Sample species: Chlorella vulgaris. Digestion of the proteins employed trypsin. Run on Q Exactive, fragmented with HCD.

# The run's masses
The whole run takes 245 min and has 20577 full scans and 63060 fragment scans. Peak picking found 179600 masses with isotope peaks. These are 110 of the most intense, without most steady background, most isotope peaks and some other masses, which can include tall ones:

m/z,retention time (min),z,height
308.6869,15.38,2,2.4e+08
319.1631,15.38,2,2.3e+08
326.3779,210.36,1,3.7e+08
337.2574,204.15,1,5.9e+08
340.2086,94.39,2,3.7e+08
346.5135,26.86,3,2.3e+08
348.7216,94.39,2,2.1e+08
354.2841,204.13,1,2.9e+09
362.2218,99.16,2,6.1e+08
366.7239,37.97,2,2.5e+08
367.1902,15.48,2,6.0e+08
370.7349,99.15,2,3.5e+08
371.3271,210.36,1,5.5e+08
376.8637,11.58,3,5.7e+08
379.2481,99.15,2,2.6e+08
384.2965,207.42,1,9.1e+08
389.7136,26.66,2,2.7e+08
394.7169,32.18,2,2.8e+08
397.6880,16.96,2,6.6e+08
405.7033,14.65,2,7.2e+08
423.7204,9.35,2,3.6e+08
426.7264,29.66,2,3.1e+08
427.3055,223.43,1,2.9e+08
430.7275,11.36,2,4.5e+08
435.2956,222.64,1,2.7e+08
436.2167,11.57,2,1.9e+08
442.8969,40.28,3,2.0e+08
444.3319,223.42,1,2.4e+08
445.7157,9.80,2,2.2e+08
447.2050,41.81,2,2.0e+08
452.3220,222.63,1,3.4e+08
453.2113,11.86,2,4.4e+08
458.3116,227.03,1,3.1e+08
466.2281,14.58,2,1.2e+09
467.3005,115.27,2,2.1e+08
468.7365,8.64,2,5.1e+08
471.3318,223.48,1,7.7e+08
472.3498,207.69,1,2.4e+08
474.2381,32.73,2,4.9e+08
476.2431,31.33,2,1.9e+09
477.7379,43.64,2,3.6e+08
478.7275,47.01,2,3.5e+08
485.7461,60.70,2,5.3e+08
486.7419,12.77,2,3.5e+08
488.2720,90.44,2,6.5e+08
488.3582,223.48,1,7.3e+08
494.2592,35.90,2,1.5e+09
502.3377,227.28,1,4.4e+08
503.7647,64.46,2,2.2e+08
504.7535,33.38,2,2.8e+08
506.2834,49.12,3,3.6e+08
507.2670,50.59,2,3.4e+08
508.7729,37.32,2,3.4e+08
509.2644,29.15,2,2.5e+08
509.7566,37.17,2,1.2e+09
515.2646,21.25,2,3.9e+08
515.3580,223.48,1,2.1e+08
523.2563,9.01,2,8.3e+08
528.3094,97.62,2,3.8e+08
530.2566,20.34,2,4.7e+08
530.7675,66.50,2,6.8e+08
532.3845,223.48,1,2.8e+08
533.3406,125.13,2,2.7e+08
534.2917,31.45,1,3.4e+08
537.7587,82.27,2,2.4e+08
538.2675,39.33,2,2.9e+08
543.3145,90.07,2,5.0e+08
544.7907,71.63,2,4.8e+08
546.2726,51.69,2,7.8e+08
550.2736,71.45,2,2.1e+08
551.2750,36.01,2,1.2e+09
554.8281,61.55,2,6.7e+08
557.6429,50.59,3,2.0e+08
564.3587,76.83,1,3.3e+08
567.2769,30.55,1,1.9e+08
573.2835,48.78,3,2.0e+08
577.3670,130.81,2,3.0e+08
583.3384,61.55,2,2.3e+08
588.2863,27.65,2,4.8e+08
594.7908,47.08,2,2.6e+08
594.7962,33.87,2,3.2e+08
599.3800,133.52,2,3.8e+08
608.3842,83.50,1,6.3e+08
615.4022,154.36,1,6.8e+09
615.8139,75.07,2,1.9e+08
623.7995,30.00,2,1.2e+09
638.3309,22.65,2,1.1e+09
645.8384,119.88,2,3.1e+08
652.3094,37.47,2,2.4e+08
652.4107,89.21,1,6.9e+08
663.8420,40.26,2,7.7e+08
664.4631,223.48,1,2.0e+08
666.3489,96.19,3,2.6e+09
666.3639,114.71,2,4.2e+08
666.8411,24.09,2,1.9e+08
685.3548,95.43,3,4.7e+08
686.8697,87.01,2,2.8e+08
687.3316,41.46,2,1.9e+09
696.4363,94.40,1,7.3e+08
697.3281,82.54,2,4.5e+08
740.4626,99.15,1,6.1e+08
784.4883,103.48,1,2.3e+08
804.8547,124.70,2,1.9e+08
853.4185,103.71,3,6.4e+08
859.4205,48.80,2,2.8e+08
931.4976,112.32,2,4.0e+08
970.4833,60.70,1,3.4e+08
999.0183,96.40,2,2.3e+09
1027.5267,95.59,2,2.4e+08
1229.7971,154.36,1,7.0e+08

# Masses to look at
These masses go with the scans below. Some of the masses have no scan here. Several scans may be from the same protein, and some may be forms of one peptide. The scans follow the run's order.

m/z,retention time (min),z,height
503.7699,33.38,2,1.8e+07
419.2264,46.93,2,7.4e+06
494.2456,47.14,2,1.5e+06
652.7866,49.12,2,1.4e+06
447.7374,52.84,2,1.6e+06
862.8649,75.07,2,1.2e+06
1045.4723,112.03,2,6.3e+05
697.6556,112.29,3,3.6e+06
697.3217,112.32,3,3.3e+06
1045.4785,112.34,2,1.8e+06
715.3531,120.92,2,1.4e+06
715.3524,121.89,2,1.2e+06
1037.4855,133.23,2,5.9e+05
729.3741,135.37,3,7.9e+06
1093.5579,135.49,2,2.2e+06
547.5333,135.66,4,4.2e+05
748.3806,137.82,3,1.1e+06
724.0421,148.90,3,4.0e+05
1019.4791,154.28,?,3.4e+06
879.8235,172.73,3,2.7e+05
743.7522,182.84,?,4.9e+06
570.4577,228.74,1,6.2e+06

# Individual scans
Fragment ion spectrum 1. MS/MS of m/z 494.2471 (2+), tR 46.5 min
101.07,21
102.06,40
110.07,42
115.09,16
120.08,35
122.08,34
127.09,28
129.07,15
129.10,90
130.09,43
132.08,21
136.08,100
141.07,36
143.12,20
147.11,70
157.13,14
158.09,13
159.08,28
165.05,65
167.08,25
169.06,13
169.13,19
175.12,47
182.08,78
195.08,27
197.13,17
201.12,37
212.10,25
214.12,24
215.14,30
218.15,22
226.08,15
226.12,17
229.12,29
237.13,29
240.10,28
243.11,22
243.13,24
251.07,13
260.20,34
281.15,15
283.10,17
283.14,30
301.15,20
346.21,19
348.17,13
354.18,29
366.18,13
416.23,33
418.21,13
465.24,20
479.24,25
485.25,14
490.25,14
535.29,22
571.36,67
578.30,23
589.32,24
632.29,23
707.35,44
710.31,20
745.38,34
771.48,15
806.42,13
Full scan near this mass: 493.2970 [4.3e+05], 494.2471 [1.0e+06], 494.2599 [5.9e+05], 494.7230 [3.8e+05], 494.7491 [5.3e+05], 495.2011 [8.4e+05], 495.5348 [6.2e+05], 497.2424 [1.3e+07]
Best hit: NQVHVEVY
Confidence: near certain, 99%
Other candidates: nothing close
Protein: ferredoxin--NADP(+) reductase (D9Q98_006815, A0A9D4TJ26)
Assignments:
101.07 imm(Q)
102.06 imm(E)
110.07 imm(H)
136.08 imm(Y)
182.08 y1
226.08 b2-NH3
243.11 b2
281.15 y2
348.17 int HVE-H2O
354.18 b6^2
366.18 int HVE
465.24 int VHVE
479.24 b4
578.30 b5
707.35 b6
745.38 y6
806.42 b7

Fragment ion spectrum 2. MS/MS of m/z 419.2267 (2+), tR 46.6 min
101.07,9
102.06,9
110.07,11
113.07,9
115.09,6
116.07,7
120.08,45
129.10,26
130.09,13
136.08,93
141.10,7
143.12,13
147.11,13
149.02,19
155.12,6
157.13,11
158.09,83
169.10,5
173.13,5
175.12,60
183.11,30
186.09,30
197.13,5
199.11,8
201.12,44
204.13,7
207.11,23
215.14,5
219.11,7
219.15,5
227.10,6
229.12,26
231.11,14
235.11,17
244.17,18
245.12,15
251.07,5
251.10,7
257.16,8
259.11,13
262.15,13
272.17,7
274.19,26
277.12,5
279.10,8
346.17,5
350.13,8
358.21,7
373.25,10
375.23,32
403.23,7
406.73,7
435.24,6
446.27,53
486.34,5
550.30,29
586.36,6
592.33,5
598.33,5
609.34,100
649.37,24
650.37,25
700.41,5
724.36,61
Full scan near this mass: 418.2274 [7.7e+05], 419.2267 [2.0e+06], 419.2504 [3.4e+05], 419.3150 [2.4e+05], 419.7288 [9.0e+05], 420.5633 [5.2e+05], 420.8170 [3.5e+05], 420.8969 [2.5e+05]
Best hit: LDYALSR
Confidence: near certain, 99%
Other candidates: nothing close
Protein: ferredoxin--NADP(+) reductase (D9Q98_006815, A0A9D4TJ26)
Assignments:
136.08 imm(Y)
158.09 y1-NH3
175.12 y1
201.12 a2
207.11 int YA-CO
229.12 b2
235.11 int YA
245.12 y2-NH3
251.10 int DY-CO
262.15 y2
279.10 int DY
350.13 int DYA
358.21 y3-NH3
375.23 y3
446.27 y4
609.34 y5
724.36 y6

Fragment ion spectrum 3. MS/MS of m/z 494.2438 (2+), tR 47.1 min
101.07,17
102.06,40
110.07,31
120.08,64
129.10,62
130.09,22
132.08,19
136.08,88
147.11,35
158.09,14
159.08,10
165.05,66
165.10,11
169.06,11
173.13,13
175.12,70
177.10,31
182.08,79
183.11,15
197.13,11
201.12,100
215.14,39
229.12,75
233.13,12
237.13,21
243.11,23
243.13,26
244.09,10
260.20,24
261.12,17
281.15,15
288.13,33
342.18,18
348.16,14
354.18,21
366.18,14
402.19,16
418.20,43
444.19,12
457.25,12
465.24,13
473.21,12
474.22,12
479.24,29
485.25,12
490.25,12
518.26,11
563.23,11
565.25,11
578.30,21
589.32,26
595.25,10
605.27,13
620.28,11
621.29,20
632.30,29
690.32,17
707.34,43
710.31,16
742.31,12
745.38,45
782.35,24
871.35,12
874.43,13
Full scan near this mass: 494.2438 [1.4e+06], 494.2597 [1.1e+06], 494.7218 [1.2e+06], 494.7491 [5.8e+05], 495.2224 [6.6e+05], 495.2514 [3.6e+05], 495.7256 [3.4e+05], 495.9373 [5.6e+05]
Same precursor as scan 1. Shared peaks include that scan's b2, b4, b5, b6, b6^2, y1, y2 and y6.
Best hit: NQVHVEVY
Confidence: very likely, 90%
Other candidates: nothing close
Protein: ferredoxin--NADP(+) reductase (D9Q98_006815, A0A9D4TJ26)
Assignments:
101.07 imm(Q)
102.06 imm(E)
110.07 imm(H)
136.08 imm(Y)
182.08 y1
243.11 b2
281.15 y2
342.18 b3
354.18 b6^2
366.18 int HVE
465.24 int VHVE
479.24 b4
578.30 b5
690.32 b6-NH3
707.34 b6
745.38 y6

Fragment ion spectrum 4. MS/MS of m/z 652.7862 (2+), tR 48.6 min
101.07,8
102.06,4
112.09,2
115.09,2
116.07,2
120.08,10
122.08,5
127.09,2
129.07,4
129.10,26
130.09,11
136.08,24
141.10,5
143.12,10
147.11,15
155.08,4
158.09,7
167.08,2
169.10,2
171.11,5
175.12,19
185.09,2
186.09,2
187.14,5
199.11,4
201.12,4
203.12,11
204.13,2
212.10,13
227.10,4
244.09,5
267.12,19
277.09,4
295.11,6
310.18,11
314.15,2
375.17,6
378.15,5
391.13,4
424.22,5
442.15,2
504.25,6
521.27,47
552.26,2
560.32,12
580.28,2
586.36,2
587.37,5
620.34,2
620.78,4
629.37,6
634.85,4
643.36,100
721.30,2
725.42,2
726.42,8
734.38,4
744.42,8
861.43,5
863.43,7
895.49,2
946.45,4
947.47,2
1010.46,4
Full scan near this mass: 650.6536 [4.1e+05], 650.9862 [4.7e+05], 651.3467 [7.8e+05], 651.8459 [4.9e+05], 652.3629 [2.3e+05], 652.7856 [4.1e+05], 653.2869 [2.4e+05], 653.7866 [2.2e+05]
Best hit: M[Oxidation]FM[Oxidation]ENVPNYK
Confidence: near certain, 99%
Other candidates: nothing close
Protein: ferredoxin--NADP(+) reductase (D9Q98_006815, A0A9D4TJ26)
Assignments:
102.06 imm(E)
120.08 imm(F)
129.10 y1-H2O
130.09 y1-NH3
136.08 imm(Y)
147.11 y1
267.12 a2
295.11 b2
310.18 y2
375.17 int PNY
378.15 b3-CH4SO
391.13 int M[Oxidation]EN
424.22 y3
442.15 b3
504.25 y4-NH3
521.27 y4
620.34 y5
734.38 y6
863.43 y7
1010.46 y8

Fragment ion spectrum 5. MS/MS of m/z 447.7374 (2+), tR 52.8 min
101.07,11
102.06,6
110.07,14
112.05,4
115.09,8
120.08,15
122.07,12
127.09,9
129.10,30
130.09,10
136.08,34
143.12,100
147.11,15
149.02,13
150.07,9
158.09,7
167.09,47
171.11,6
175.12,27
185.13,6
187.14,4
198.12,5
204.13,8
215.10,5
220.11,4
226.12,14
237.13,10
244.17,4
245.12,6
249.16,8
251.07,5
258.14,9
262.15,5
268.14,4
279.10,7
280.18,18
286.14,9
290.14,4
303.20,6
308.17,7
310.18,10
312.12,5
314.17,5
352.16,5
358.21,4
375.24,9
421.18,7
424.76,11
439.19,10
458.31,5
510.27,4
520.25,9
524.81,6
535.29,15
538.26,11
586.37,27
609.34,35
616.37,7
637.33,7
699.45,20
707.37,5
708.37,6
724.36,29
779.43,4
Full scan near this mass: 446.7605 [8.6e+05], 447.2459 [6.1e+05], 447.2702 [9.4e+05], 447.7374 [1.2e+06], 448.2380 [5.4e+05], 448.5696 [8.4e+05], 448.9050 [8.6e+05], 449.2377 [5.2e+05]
Compared with scan 2, this peptide measures about 57.02 Da heavier. Shared peaks include that scan's y1, y2, y3, y5 and y6. Shifted by that mass: that scan's b2 to 286.14.
Best hit: [Carbamidomethyl]-LDYALSR
Confidence: very likely, 85%
Other candidates: nothing close
Protein: ferredoxin--NADP(+) reductase (D9Q98_006815, A0A9D4TJ26)
Assignments:
136.08 imm(Y)
143.12 a1
158.09 y1-NH3
171.11 b1
175.12 y1
245.12 y2-NH3
258.14 a2
262.15 y2
286.14 b2
358.21 y3-NH3
375.24 y3
609.34 y5
724.36 y6

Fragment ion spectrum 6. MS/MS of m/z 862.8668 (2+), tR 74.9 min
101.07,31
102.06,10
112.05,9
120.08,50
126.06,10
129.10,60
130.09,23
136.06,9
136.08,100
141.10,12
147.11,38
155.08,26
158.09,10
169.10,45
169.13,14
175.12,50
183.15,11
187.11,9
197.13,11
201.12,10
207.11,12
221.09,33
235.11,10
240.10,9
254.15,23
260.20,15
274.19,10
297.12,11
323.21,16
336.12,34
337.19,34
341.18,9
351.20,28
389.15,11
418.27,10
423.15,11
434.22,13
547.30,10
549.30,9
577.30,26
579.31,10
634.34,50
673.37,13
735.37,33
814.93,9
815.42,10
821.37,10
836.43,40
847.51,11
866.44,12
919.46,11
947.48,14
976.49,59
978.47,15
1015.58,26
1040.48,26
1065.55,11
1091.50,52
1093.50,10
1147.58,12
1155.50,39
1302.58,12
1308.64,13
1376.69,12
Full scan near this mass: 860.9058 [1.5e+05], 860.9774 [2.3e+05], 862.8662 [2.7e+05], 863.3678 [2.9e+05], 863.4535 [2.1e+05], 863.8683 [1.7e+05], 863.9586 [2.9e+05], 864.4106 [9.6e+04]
Best hit: YGDSFDGM[Oxidation]TTSLC[Carbamidomethyl]VR
Confidence: near certain, 99%
Other candidates: nothing close
Protein: ferredoxin--NADP(+) reductase (D9Q98_006815, A0A9D4TJ26)
Assignments:
120.08 imm(F)
136.08 imm(Y)
158.09 y1-NH3
175.12 y1
221.09 b2
274.19 y2
336.12 b3
423.15 b4
434.22 y3
547.30 y4
634.34 y5
735.37 y6
836.43 y7
919.46 y8-CH4SO
976.49 y9-CH4SO
1040.48 y9
1155.50 y10
1302.58 y11

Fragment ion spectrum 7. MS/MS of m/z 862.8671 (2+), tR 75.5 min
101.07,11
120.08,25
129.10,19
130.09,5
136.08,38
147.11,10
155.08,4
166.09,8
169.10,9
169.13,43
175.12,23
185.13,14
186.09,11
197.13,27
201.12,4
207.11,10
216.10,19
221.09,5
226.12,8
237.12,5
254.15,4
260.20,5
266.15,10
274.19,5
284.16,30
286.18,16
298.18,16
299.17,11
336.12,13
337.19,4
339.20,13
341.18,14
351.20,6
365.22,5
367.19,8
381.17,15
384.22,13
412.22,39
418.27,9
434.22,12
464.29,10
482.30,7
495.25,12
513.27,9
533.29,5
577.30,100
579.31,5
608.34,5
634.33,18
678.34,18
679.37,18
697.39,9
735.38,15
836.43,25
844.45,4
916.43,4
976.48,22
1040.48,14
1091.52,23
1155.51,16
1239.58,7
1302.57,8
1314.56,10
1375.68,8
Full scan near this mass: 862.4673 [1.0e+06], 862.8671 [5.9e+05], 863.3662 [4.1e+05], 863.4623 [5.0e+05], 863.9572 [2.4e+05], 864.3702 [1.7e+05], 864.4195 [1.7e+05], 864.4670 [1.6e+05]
Same precursor as scan 6. Recurring here: scan 6's y2, y3, y5, y6, y7, y9, y10 and y11.
Best hit: YGDSFDGM[Oxidation]TTSLC[Carbamidomethyl]VR
Confidence: near certain, 99%
Other candidates: nothing close
Protein: ferredoxin--NADP(+) reductase (D9Q98_006815, A0A9D4TJ26)
Assignments:
120.08 imm(F)
136.08 imm(Y)
175.12 y1
221.09 b2
274.19 y2
336.12 b3
434.22 y3
634.33 y5
735.38 y6
836.43 y7
976.48 y9-CH4SO
1040.48 y9
1091.52 y10-CH4SO
1155.51 y10
1302.57 y11

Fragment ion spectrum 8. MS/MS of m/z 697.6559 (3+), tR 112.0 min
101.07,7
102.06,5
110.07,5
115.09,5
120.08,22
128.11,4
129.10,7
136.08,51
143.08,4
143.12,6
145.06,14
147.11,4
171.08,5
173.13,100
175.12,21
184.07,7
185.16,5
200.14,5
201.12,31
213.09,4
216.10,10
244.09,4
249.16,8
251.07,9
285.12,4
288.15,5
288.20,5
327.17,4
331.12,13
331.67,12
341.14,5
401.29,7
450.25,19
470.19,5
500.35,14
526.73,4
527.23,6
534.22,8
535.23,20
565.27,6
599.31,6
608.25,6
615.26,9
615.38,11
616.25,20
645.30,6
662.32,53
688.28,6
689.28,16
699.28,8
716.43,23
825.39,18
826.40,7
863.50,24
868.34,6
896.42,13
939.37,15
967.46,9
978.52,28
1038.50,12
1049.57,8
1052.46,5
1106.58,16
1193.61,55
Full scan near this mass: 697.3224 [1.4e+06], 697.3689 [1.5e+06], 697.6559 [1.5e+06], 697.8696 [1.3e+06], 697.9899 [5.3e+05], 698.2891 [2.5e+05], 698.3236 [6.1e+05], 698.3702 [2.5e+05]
Best hit: LYDEEM[Oxidation]AAIAAAYPDQFR as its M+1 isotope
Confidence: near certain, 99%
Other candidates: nothing close
Protein: ferredoxin--NADP(+) reductase (D9Q98_006815, A0A9D4TJ26)
Assignments:
101.07 imm(Q)
102.06 imm(E)
120.08 imm(F)
136.08 imm(Y)
175.12 y1
249.16 a2
331.67 y5^2
341.14 int PDQ
450.25 y3
565.27 y4
645.30 y5-NH3
662.32 y5
825.39 y6
868.34 b7
896.42 y7
939.37 b8
967.46 y8
1038.50 y9
1052.46 b9

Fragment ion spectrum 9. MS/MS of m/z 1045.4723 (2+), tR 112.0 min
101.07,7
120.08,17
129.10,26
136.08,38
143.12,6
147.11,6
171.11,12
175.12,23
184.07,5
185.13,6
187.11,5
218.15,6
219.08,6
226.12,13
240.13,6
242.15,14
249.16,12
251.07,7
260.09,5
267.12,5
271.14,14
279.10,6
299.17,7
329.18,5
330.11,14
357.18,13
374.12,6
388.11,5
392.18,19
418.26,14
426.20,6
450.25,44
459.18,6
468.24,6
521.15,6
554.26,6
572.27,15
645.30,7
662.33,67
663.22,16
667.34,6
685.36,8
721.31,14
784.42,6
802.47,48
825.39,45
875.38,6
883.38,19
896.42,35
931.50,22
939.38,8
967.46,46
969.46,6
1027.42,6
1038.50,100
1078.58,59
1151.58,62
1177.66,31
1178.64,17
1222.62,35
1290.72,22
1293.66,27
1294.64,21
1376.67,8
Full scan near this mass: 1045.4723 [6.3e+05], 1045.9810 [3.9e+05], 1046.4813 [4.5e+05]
Best hit: LYDEEM[Oxidation]AAIAAAYPDQFR
Confidence: very likely, 90%
Other candidates: nothing close
Protein: ferredoxin--NADP(+) reductase (D9Q98_006815, A0A9D4TJ26)
Assignments:
101.07 imm(Q)
120.08 imm(F)
136.08 imm(Y)
175.12 y1
185.13 int AI
219.08 int M[Oxidation]A
249.16 a2
279.10 int YD
374.12 int DEE
392.18 b3
450.25 y3
521.15 int DEEM[Oxidation]
645.30 y5-NH3
662.33 y5
825.39 y6
875.38 b8-CH4SO
896.42 y7
939.38 b8
967.46 y8
1038.50 y9
1151.58 y10
1222.62 y11
1293.66 y12

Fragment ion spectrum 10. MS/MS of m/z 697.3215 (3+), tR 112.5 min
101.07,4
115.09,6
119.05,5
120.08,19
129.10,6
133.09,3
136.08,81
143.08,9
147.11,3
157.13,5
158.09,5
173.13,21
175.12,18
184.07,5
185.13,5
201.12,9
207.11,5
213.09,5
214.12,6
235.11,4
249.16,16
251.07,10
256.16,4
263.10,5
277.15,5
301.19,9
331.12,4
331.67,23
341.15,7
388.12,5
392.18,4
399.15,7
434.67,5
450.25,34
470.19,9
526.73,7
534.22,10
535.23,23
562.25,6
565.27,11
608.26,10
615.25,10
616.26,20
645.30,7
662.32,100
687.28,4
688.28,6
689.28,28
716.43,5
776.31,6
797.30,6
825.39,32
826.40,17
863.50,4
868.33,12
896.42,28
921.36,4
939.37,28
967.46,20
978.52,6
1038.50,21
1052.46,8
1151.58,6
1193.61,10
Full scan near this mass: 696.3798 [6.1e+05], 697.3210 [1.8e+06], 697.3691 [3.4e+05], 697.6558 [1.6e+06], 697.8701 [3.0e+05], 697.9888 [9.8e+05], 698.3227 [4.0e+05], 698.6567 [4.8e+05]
Same neutral mass as scan 9, in a different charge state. The peaks in common include that scan's y1, y3, y5, y6, y7, y8, y9 and y10.
Best hit: LYDEEM[Oxidation]AAIAAAYPDQFR
Confidence: near certain, 99%
Other candidates: nothing close
Protein: ferredoxin--NADP(+) reductase (D9Q98_006815, A0A9D4TJ26)
Assignments:
101.07 imm(Q)
115.09 int AA-CO
120.08 imm(F)
136.08 imm(Y)
143.08 int AA
157.13 int AI-CO
158.09 y1-NH3
175.12 y1
185.13 int AI
207.11 int AY-CO
213.09 int PD
214.12 int AAA
235.11 int AY
249.16 a2
256.16 int AAI
277.15 b2
331.67 y5^2
341.15 int PDQ
392.18 b3
450.25 y3
565.27 y4
645.30 y5-NH3
662.32 y5
797.30 b6
825.39 y6
868.33 b7
896.42 y7
921.36 b8-H2O
939.37 b8
967.46 y8
1038.50 y9
1052.46 b9
1151.58 y10

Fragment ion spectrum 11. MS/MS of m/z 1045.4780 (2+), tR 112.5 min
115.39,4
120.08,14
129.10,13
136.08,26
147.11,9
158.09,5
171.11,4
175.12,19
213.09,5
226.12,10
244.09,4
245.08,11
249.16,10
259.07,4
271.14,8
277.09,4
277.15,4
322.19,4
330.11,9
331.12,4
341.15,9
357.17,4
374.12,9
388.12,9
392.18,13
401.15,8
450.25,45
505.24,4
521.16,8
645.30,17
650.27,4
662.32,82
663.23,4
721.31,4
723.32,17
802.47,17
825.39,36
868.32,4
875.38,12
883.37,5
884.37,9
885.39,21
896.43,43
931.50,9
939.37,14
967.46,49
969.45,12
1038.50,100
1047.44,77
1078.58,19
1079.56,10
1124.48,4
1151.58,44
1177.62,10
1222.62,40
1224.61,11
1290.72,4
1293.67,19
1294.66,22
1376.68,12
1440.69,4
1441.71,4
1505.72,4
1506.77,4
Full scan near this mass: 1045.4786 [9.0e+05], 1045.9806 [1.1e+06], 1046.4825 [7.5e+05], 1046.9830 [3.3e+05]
The same neutral mass as scan 10, in a different charge state and at about the same time. The peaks in common include scan 10's y1, y3, y5, y6, y7, y8, y9 and y10.
Best hit: LYDEEM[Oxidation]AAIAAAYPDQFR
Confidence: near certain, 99%
Other candidates: nothing close
Protein: ferredoxin--NADP(+) reductase (D9Q98_006815, A0A9D4TJ26)
Assignments:
120.08 imm(F)
136.08 imm(Y)
158.09 y1-NH3
175.12 y1
213.09 int PD
244.09 int DQ
245.08 int DE
249.16 a2
277.09 int EM[Oxidation]
277.15 b2
322.19 y2
341.15 int PDQ
374.12 int DEE
392.18 b3
450.25 y3
521.16 int DEEM[Oxidation]
645.30 y5-NH3
650.27 b5
662.32 y5
825.39 y6
875.38 b8-CH4SO
896.43 y7
939.37 b8
967.46 y8
1038.50 y9
1151.58 y10
1222.62 y11
1293.67 y12
1294.66 y12 iso1
1440.69 y13

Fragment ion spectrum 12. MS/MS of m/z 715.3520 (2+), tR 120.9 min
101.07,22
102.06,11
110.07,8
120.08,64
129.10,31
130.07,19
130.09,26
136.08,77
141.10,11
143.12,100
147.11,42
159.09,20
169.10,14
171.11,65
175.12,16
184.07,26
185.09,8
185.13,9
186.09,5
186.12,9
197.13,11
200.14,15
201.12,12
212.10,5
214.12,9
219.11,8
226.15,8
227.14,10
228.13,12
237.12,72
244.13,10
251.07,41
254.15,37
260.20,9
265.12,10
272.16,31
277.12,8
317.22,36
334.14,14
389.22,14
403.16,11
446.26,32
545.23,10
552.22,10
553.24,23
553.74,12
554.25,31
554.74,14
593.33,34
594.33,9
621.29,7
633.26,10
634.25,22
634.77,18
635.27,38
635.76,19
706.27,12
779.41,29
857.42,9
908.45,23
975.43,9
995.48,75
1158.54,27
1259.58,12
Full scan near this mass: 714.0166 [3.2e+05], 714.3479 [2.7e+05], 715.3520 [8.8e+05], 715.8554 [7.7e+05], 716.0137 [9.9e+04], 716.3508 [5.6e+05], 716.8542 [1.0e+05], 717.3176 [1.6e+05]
Best hit: GLTYSEWFEGLK
Confidence: near certain, 99%
Other candidates: nothing close
Protein: ferredoxin--NADP(+) reductase (D9Q98_006815, A0A9D4TJ26)
Assignments:
102.06 imm(E)
120.08 imm(F)
129.10 y1-H2O
130.09 y1-NH3
136.08 imm(Y)
143.12 a2
147.11 y1
159.09 imm(W)
171.11 b2
237.12 int TY-CO
254.15 b3-H2O
260.20 y2
265.12 int TY
272.16 b3
277.12 int FE
317.22 y3
334.14 int FEG
403.16 int SEW
446.26 y4
593.33 y5
621.29 y10-H2O^2
779.41 y6
908.45 y7
995.48 y8
1158.54 y9

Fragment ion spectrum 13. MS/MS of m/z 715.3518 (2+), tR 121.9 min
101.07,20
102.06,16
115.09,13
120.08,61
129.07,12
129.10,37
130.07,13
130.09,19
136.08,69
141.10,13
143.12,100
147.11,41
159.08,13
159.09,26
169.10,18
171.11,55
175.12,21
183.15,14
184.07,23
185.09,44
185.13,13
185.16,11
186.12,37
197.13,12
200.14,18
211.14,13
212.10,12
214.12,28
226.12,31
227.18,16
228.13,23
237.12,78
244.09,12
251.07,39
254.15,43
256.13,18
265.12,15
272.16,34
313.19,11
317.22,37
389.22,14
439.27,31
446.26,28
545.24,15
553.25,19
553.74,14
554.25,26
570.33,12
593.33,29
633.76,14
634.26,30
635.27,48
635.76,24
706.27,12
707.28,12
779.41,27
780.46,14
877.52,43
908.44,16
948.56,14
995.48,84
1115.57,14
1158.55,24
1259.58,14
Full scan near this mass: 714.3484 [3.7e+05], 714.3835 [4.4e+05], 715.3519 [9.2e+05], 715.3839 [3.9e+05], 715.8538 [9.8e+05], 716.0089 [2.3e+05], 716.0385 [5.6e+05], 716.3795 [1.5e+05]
The same precursor as scan 12. The peaks in common include scan 12's y1, y3, y4, y5, y6, y7, y8 and y9.
Best hit: GLTYSEWFEGLK
Confidence: near certain, 99%
Other candidates: nothing close
Protein: ferredoxin--NADP(+) reductase (D9Q98_006815, A0A9D4TJ26)
Assignments:
102.06 imm(E)
120.08 imm(F)
129.10 y1-H2O
130.09 y1-NH3
136.08 imm(Y)
143.12 a2
147.11 y1
159.09 imm(W)
171.11 b2
237.12 int TY-CO
254.15 b3-H2O
265.12 int TY
272.16 b3
317.22 y3
446.26 y4
593.33 y5
779.41 y6
908.44 y7
995.48 y8
1158.55 y9
1259.58 y10

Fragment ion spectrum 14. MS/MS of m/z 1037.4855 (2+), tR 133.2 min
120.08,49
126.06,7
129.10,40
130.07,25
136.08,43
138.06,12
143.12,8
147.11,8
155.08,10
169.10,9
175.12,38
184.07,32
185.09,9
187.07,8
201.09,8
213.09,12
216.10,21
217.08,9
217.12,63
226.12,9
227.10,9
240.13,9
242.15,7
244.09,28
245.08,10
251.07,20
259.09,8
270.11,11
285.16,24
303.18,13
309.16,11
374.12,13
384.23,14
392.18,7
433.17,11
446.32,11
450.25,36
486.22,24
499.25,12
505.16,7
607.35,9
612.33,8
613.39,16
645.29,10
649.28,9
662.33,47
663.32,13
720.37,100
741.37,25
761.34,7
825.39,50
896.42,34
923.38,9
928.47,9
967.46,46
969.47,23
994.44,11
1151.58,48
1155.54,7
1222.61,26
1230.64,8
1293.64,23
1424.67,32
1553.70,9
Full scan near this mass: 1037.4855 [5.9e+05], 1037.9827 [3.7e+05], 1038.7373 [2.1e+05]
Compared with scan 9, this peptide measures about 15.97 Da lighter. The peaks in common include scan 9's y3, y5, y6, y7, y8, y10, y11 and y12.
Best hit: LYDEEMAAIAAAYPDQFR
Confidence: near certain, 98%
Other candidates: nothing close
Protein: ferredoxin--NADP(+) reductase (D9Q98_006815, A0A9D4TJ26)
Assignments:
120.08 imm(F)
136.08 imm(Y)
175.12 y1
392.18 b3
450.25 y3
505.16 int DEEM
645.29 y5-NH3
662.33 y5
825.39 y6
896.42 y7
923.38 b8
967.46 y8
1151.58 y10
1222.61 y11
1293.64 y12
1424.67 y13

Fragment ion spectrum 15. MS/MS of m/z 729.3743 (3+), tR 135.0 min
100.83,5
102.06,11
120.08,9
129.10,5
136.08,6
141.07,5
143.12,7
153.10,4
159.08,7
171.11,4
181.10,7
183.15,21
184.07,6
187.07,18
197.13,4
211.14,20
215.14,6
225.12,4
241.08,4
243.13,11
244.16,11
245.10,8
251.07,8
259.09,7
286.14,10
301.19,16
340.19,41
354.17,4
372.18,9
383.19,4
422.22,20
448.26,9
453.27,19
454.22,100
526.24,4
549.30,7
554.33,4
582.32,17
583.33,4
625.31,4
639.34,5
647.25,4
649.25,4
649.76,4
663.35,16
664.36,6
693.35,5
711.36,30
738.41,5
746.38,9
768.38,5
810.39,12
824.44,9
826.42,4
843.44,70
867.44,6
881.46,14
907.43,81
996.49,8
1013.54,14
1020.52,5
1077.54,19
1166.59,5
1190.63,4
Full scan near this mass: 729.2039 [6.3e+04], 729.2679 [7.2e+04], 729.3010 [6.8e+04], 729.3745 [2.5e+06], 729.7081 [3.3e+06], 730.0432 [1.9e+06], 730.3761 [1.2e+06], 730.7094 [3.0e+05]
Best hit: ADVPLELEEIGLPM[Oxidation]NTFGPK
Confidence: near certain, 99%
Other candidates: nothing close
Protein: ferredoxin--NADP(+) reductase (D9Q98_006815, A0A9D4TJ26)
Assignments:
102.06 imm(E)
120.08 imm(F)
129.10 y1-H2O
143.12 int IG-CO
159.08 a2
171.11 int IG
183.15 int PL-CO
187.07 b2
197.13 int VP
211.14 int PL
215.14 int LE-CO
225.12 int LE-H2O
241.08 int EE-H2O
243.13 int LE
244.16 y2
245.10 int PM[Oxidation]
259.09 int EE
286.14 b3
301.19 y3
340.19 int PLE
354.17 int ELE-H2O
372.18 int ELE
383.19 b4
422.22 y8-CH4SO^2
448.26 y4
453.27 int PLEL
454.22 y8^2
549.30 y5
582.32 int PLELE
625.31 b6
663.35 y6
711.36 int PLELEE
738.41 b7
746.38 y7-CH4SO
810.39 y7
843.44 y8-CH4SO
867.44 b8
907.43 y8
996.49 b9
1013.54 y10-CH4SO
1020.52 y9
1077.54 y10
1166.59 b11
1190.63 y11

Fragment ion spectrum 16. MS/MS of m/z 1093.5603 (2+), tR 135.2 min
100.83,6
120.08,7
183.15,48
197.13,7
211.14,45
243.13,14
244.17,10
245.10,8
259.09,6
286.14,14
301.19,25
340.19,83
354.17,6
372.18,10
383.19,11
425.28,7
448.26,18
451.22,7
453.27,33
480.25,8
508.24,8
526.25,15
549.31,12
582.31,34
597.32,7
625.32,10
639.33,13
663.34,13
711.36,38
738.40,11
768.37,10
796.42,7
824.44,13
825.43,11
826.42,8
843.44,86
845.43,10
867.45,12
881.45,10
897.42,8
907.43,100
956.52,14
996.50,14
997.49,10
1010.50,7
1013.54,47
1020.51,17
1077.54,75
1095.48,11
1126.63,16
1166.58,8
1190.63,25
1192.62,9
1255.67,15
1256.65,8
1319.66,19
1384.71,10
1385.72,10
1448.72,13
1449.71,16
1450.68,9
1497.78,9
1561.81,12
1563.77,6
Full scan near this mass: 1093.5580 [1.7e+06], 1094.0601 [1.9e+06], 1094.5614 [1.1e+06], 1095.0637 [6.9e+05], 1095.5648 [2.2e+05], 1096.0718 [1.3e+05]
The same neutral mass as scan 15, in a different charge state and at about the same time. The peaks in common include scan 15's y3, y4, y5, y6, y8, y9, y10 and y11.
Best hit: ADVPLELEEIGLPM[Oxidation]NTFGPK
Confidence: near certain, 99%
Other candidates: nothing close
Protein: ferredoxin--NADP(+) reductase (D9Q98_006815, A0A9D4TJ26)
Assignments:
120.08 imm(F)
244.17 y2
286.14 b3
301.19 y3
340.19 int PLE
354.17 int ELE-H2O
372.18 int ELE
383.19 b4
448.26 y4
453.27 int PLEL
549.31 y5
582.31 int PLELE
597.32 a6
625.32 b6
663.34 y6
711.36 int PLELEE
738.40 b7
843.44 y8-CH4SO
867.45 b8
907.43 y8
956.52 y9-CH4SO
1013.54 y10-CH4SO
1020.51 y9
1077.54 y10
1126.63 y11-CH4SO
1166.58 b11
1190.63 y11
1255.67 y12-CH4SO
1319.66 y12
1384.71 y13-CH4SO
1385.72 y13-CH4SO iso1
1448.72 y13
1449.71 y13 iso1
1561.81 y14

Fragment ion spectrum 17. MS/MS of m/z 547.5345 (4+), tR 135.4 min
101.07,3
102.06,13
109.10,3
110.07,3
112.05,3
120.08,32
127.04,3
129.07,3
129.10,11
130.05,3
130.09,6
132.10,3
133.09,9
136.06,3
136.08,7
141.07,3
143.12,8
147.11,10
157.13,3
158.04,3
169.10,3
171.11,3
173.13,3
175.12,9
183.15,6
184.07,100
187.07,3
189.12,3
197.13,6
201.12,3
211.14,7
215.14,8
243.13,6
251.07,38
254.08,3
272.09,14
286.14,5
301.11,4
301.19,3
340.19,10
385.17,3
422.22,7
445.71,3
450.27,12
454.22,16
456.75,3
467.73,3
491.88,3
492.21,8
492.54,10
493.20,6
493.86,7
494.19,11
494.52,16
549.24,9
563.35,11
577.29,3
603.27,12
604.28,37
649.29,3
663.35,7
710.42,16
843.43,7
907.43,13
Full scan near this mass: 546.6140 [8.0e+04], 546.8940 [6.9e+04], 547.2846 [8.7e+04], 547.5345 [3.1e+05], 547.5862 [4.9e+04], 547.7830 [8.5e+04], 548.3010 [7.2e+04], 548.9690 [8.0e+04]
Best hit: ADVPLELEEIGLPM[Oxidation]NTFGPK as its M+1 isotope
Confidence: toss-up, 60%
Other candidates: nothing close
Protein: ferredoxin--NADP(+) reductase (D9Q98_006815, A0A9D4TJ26), if the peptide is right
Assignments:
102.06 imm(E)
120.08 imm(F)
129.10 y1-H2O
130.09 y1-NH3
147.11 y1
187.07 b2
286.14 b3
301.19 y3
422.22 y8-CH4SO^2
445.71 y8-NH3^2
454.22 y8^2
663.35 y6
843.43 y8-CH4SO
907.43 y8

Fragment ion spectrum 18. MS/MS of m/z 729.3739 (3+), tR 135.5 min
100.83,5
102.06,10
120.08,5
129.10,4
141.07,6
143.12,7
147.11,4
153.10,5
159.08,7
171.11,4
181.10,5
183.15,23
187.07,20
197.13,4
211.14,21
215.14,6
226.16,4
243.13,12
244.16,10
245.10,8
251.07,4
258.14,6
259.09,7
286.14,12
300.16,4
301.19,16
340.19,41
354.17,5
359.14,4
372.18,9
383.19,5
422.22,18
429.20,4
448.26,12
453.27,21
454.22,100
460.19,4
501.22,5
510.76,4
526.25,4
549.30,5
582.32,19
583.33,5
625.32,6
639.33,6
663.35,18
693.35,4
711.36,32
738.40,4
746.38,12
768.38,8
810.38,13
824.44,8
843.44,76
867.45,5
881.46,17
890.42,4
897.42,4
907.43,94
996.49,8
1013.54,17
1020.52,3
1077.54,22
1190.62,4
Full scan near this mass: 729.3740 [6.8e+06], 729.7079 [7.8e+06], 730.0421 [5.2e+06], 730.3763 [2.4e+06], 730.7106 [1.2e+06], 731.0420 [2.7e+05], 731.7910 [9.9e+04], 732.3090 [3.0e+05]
Same precursor as scan 15. Shared peaks include scan 15's y5, y6, y7, y8, y8^2, y9, y10 and y11.
Best hit: ADVPLELEEIGLPM[Oxidation]NTFGPK
Confidence: near certain, 99%
Other candidates: nothing close
Protein: ferredoxin--NADP(+) reductase (D9Q98_006815, A0A9D4TJ26)
Assignments:
102.06 imm(E)
120.08 imm(F)
129.10 y1-H2O
143.12 int IG-CO
147.11 y1
159.08 a2
171.11 int IG
183.15 int PL-CO
187.07 b2
197.13 int VP
211.14 int PL
215.14 int LE-CO
226.16 y2-H2O
243.13 int LE
244.16 y2
245.10 int PM[Oxidation]
258.14 a3
259.09 int EE
286.14 b3
300.16 int EIG
301.19 y3
340.19 int PLE
354.17 int ELE-H2O
359.14 int PM[Oxidation]N
372.18 int ELE
383.19 b4
422.22 y8-CH4SO^2
429.20 int EEIG
448.26 y4
453.27 int PLEL
454.22 y8^2
460.19 int PM[Oxidation]NT
501.22 int ELEE
510.76 y9^2
549.30 y5
582.32 int PLELE
625.32 b6
663.35 y6
711.36 int PLELEE
738.40 b7
746.38 y7-CH4SO
810.38 y7
843.44 y8-CH4SO
867.45 b8
907.43 y8
996.49 b9
1013.54 y10-CH4SO
1020.52 y9
1077.54 y10
1190.62 y11

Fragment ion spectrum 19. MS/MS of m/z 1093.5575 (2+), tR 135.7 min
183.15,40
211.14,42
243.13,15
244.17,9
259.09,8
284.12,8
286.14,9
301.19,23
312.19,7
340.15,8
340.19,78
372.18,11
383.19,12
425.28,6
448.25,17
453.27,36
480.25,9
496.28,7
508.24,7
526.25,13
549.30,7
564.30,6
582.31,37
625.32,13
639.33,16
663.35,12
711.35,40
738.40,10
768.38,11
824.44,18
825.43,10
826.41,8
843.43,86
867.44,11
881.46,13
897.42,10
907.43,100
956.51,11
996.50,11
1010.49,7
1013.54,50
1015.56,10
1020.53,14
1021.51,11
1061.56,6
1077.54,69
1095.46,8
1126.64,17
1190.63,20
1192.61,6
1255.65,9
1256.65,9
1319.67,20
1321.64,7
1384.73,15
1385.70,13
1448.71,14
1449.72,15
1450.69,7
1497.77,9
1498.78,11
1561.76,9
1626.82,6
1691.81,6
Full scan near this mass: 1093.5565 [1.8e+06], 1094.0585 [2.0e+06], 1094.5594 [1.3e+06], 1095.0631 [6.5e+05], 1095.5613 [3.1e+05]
The same neutral mass as scan 18, at another charge and at about the same time. The peaks in common include that scan's y2, y3, y4, y5, y6, y8, y10 and y11.
Best hit: ADVPLELEEIGLPM[Oxidation]NTFGPK
Confidence: near certain, 99%
Other candidates: nothing close
Protein: ferredoxin--NADP(+) reductase (D9Q98_006815, A0A9D4TJ26)
Assignments:
244.17 y2
286.14 b3
301.19 y3
340.19 int PLE
372.18 int ELE
383.19 b4
448.25 y4
453.27 int PLEL
496.28 b5
549.30 y5
582.31 int PLELE
625.32 b6
663.35 y6
711.35 int PLELEE
738.40 b7
843.43 y8-CH4SO
867.44 b8
907.43 y8
996.50 b9
1013.54 y10-CH4SO
1061.56 parent-CH4SO^2
1077.54 y10
1190.63 y11
1319.67 y12
1448.71 y13
1449.72 y13 iso1

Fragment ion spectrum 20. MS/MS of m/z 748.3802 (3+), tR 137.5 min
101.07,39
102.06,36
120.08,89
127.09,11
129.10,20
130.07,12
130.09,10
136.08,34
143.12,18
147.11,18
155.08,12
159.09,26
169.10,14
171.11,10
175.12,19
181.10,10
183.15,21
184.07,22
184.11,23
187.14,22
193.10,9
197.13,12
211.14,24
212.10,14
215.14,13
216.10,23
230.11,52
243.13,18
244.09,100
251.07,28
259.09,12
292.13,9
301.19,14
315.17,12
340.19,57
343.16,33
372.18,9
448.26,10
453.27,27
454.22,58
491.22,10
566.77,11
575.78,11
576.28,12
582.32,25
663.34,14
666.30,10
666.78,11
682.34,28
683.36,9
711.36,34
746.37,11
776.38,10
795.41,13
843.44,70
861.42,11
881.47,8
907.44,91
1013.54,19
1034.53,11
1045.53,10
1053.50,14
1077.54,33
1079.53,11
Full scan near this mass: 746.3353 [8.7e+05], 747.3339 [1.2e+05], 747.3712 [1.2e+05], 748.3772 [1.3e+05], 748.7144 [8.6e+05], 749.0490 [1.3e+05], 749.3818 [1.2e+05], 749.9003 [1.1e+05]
Against scan 16, this peptide measures about 57.01 Da heavier. Recurring here: scan 16's y3, y4, y6, y8 and y10. Shifted by that mass: scan 16's b3 to 343.16, b6 to 682.34, b7 to 795.41.
Best hit: [Carbamidomethyl]-ADVPLELEEIGLPM[Oxidation]NTFGPK
Confidence: likely, 65%
Other candidates: AD[Carbamidomethyl]VPLELEEIGLPM[Oxidation]NTFGPK (long shot, 5%)
Localization is not certain.
Protein: ferredoxin--NADP(+) reductase (D9Q98_006815, A0A9D4TJ26), if the peptide is right
Assignments under the best match:
101.07 a1
102.06 imm(E)
120.08 imm(F)
127.09 int GP-CO
129.10 y1-H2O
130.09 y1-NH3
143.12 int IG-CO
147.11 y1
155.08 int GP
171.11 int IG
183.15 int PL-CO
197.13 int VP
211.14 int PL
215.14 int LE-CO
216.10 a2
243.13 int LE
244.09 b2
259.09 int EE
301.19 y3
315.17 a3
340.19 int PLE
343.16 b3
372.18 int ELE
448.26 y4
453.27 int PLEL
454.22 y8^2
582.32 int PLELE
663.34 y6
682.34 b6
711.36 int PLELEE
795.41 b7
843.44 y8-CH4SO
907.44 y8
1013.54 y10-CH4SO
1053.50 b9
1077.54 y10

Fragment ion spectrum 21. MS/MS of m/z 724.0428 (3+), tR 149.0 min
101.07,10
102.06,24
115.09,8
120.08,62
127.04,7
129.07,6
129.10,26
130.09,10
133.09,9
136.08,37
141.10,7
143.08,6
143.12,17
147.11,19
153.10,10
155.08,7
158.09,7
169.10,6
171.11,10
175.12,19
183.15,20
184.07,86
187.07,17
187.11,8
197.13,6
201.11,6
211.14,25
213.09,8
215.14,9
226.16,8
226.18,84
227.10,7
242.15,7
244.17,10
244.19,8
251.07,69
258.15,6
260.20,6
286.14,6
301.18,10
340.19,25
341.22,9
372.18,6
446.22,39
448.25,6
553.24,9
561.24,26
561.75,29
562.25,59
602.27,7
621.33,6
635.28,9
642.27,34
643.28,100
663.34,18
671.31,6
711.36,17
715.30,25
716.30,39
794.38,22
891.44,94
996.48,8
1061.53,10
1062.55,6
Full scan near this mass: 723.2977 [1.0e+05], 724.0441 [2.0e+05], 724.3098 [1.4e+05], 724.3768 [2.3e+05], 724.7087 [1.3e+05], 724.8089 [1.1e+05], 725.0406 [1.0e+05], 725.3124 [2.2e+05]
Against scan 18, the neutral mass is about 15.99 Da lighter. Shared peaks include scan 18's b2, b3, b9, y1, y2, y3, y4 and y6. Shifted by that mass, divided by the ion's charge: scan 18's y7 to 794.38, y8 to 891.44, y8^2 to 446.22, y10 to 1061.53.
Best hit: ADVPLELEEIGLPMNTFGPK
Confidence: near certain, 99%
Other candidates: nothing close
Protein: ferredoxin--NADP(+) reductase (D9Q98_006815, A0A9D4TJ26)
Assignments:
102.06 imm(E)
120.08 imm(F)
129.10 y1-H2O
130.09 y1-NH3
147.11 y1
187.07 b2
244.17 y2
258.15 a3
286.14 b3
301.18 y3
340.19 int PLE
372.18 int ELE
446.22 y8^2
448.25 y4
663.34 y6
711.36 int PLELEE
794.38 y7
891.44 y8
996.48 b9
1061.53 y10

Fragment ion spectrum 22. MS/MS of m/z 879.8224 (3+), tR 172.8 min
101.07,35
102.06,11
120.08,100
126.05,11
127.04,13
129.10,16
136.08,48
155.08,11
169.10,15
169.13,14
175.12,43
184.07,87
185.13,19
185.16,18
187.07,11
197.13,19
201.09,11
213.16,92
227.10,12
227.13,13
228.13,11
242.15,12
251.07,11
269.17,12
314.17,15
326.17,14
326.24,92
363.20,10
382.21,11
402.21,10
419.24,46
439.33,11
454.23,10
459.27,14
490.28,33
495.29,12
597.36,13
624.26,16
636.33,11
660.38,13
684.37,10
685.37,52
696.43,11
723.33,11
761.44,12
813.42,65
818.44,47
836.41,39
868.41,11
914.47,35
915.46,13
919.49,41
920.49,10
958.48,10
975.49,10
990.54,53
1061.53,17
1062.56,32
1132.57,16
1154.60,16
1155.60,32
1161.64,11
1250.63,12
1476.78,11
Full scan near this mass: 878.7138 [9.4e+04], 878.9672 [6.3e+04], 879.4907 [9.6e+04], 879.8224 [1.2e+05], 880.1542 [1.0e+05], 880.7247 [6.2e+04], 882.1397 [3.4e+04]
Best hit: VLLLPEDPNAVIIC[Carbamidomethyl]VATGTGIAPFR as its M+1 isotope
Confidence: near certain, 98%
Other candidates: nothing close
Protein: ferredoxin--NADP(+) reductase (D9Q98_006815, A0A9D4TJ26)
Assignments:
102.06 imm(E)
120.08 imm(F)
169.10 int AP
175.12 y1
185.13 int IA
185.16 a2
213.16 b2
227.10 int PE
242.15 int GIA
326.24 b3
382.21 int PNAV
402.21 y3-NH3
419.24 y3
439.33 b4
490.28 y4
495.29 int PNAVI
624.26 int PEDPNA
660.38 y6
761.44 y7
818.44 y8
919.49 y9
920.49 y18-NH3^2
990.54 y10
1161.64 b11

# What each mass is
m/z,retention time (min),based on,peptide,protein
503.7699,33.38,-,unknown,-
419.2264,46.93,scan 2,LDYALSR,ferredoxin--NADP(+) reductase (A0A9D4TJ26)
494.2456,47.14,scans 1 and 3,NQVHVEVY,ferredoxin--NADP(+) reductase (A0A9D4TJ26)
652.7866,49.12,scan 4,M[Oxidation]FM[Oxidation]ENVPNYK,ferredoxin--NADP(+) reductase (A0A9D4TJ26)
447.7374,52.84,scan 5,[Carbamidomethyl]-LDYALSR,ferredoxin--NADP(+) reductase (A0A9D4TJ26)
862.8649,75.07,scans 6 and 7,YGDSFDGM[Oxidation]TTSLC[Carbamidomethyl]VR,ferredoxin--NADP(+) reductase (A0A9D4TJ26)
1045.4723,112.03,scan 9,LYDEEM[Oxidation]AAIAAAYPDQFR,ferredoxin--NADP(+) reductase (A0A9D4TJ26)
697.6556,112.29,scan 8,LYDEEM[Oxidation]AAIAAAYPDQFR as its M+1 isotope,ferredoxin--NADP(+) reductase (A0A9D4TJ26)
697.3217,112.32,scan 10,LYDEEM[Oxidation]AAIAAAYPDQFR,ferredoxin--NADP(+) reductase (A0A9D4TJ26)
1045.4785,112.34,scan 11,LYDEEM[Oxidation]AAIAAAYPDQFR,ferredoxin--NADP(+) reductase (A0A9D4TJ26)
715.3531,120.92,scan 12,GLTYSEWFEGLK,ferredoxin--NADP(+) reductase (A0A9D4TJ26)
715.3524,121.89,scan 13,GLTYSEWFEGLK,ferredoxin--NADP(+) reductase (A0A9D4TJ26)
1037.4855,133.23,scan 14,LYDEEMAAIAAAYPDQFR,ferredoxin--NADP(+) reductase (A0A9D4TJ26)
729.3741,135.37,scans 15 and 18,ADVPLELEEIGLPM[Oxidation]NTFGPK,ferredoxin--NADP(+) reductase (A0A9D4TJ26)
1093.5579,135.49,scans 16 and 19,ADVPLELEEIGLPM[Oxidation]NTFGPK,ferredoxin--NADP(+) reductase (A0A9D4TJ26)
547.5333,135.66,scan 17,ADVPLELEEIGLPM[Oxidation]NTFGPK as its M+1 isotope (uncertain),"ferredoxin--NADP(+) reductase (A0A9D4TJ26), if the peptide is right"
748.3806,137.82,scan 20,[Carbamidomethyl]-ADVPLELEEIGLPM[Oxidation]NTFGPK (uncertain),"ferredoxin--NADP(+) reductase (A0A9D4TJ26), if the peptide is right"
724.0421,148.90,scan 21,ADVPLELEEIGLPMNTFGPK,ferredoxin--NADP(+) reductase (A0A9D4TJ26)
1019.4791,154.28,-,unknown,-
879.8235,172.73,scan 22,VLLLPEDPNAVIIC[Carbamidomethyl]VATGTGIAPFR as its M+1 isotope,ferredoxin--NADP(+) reductase (A0A9D4TJ26)
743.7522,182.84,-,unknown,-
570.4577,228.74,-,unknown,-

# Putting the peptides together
- Scans 1, 2, 3, 4, 5, 6, 7, 8, 9, 10, 11, 12, 13, 14, 15, 16, 18, 19, 21 and 22: 8 peptides of ferredoxin--NADP(+) reductase (D9Q98_006815, A0A9D4TJ26). These scans cover residues 595-614, 685-699, 741-765, 771-780, 798-822, 879-890 and 893-900 of its 900 residues. Scans 17 and 20 may belong here too.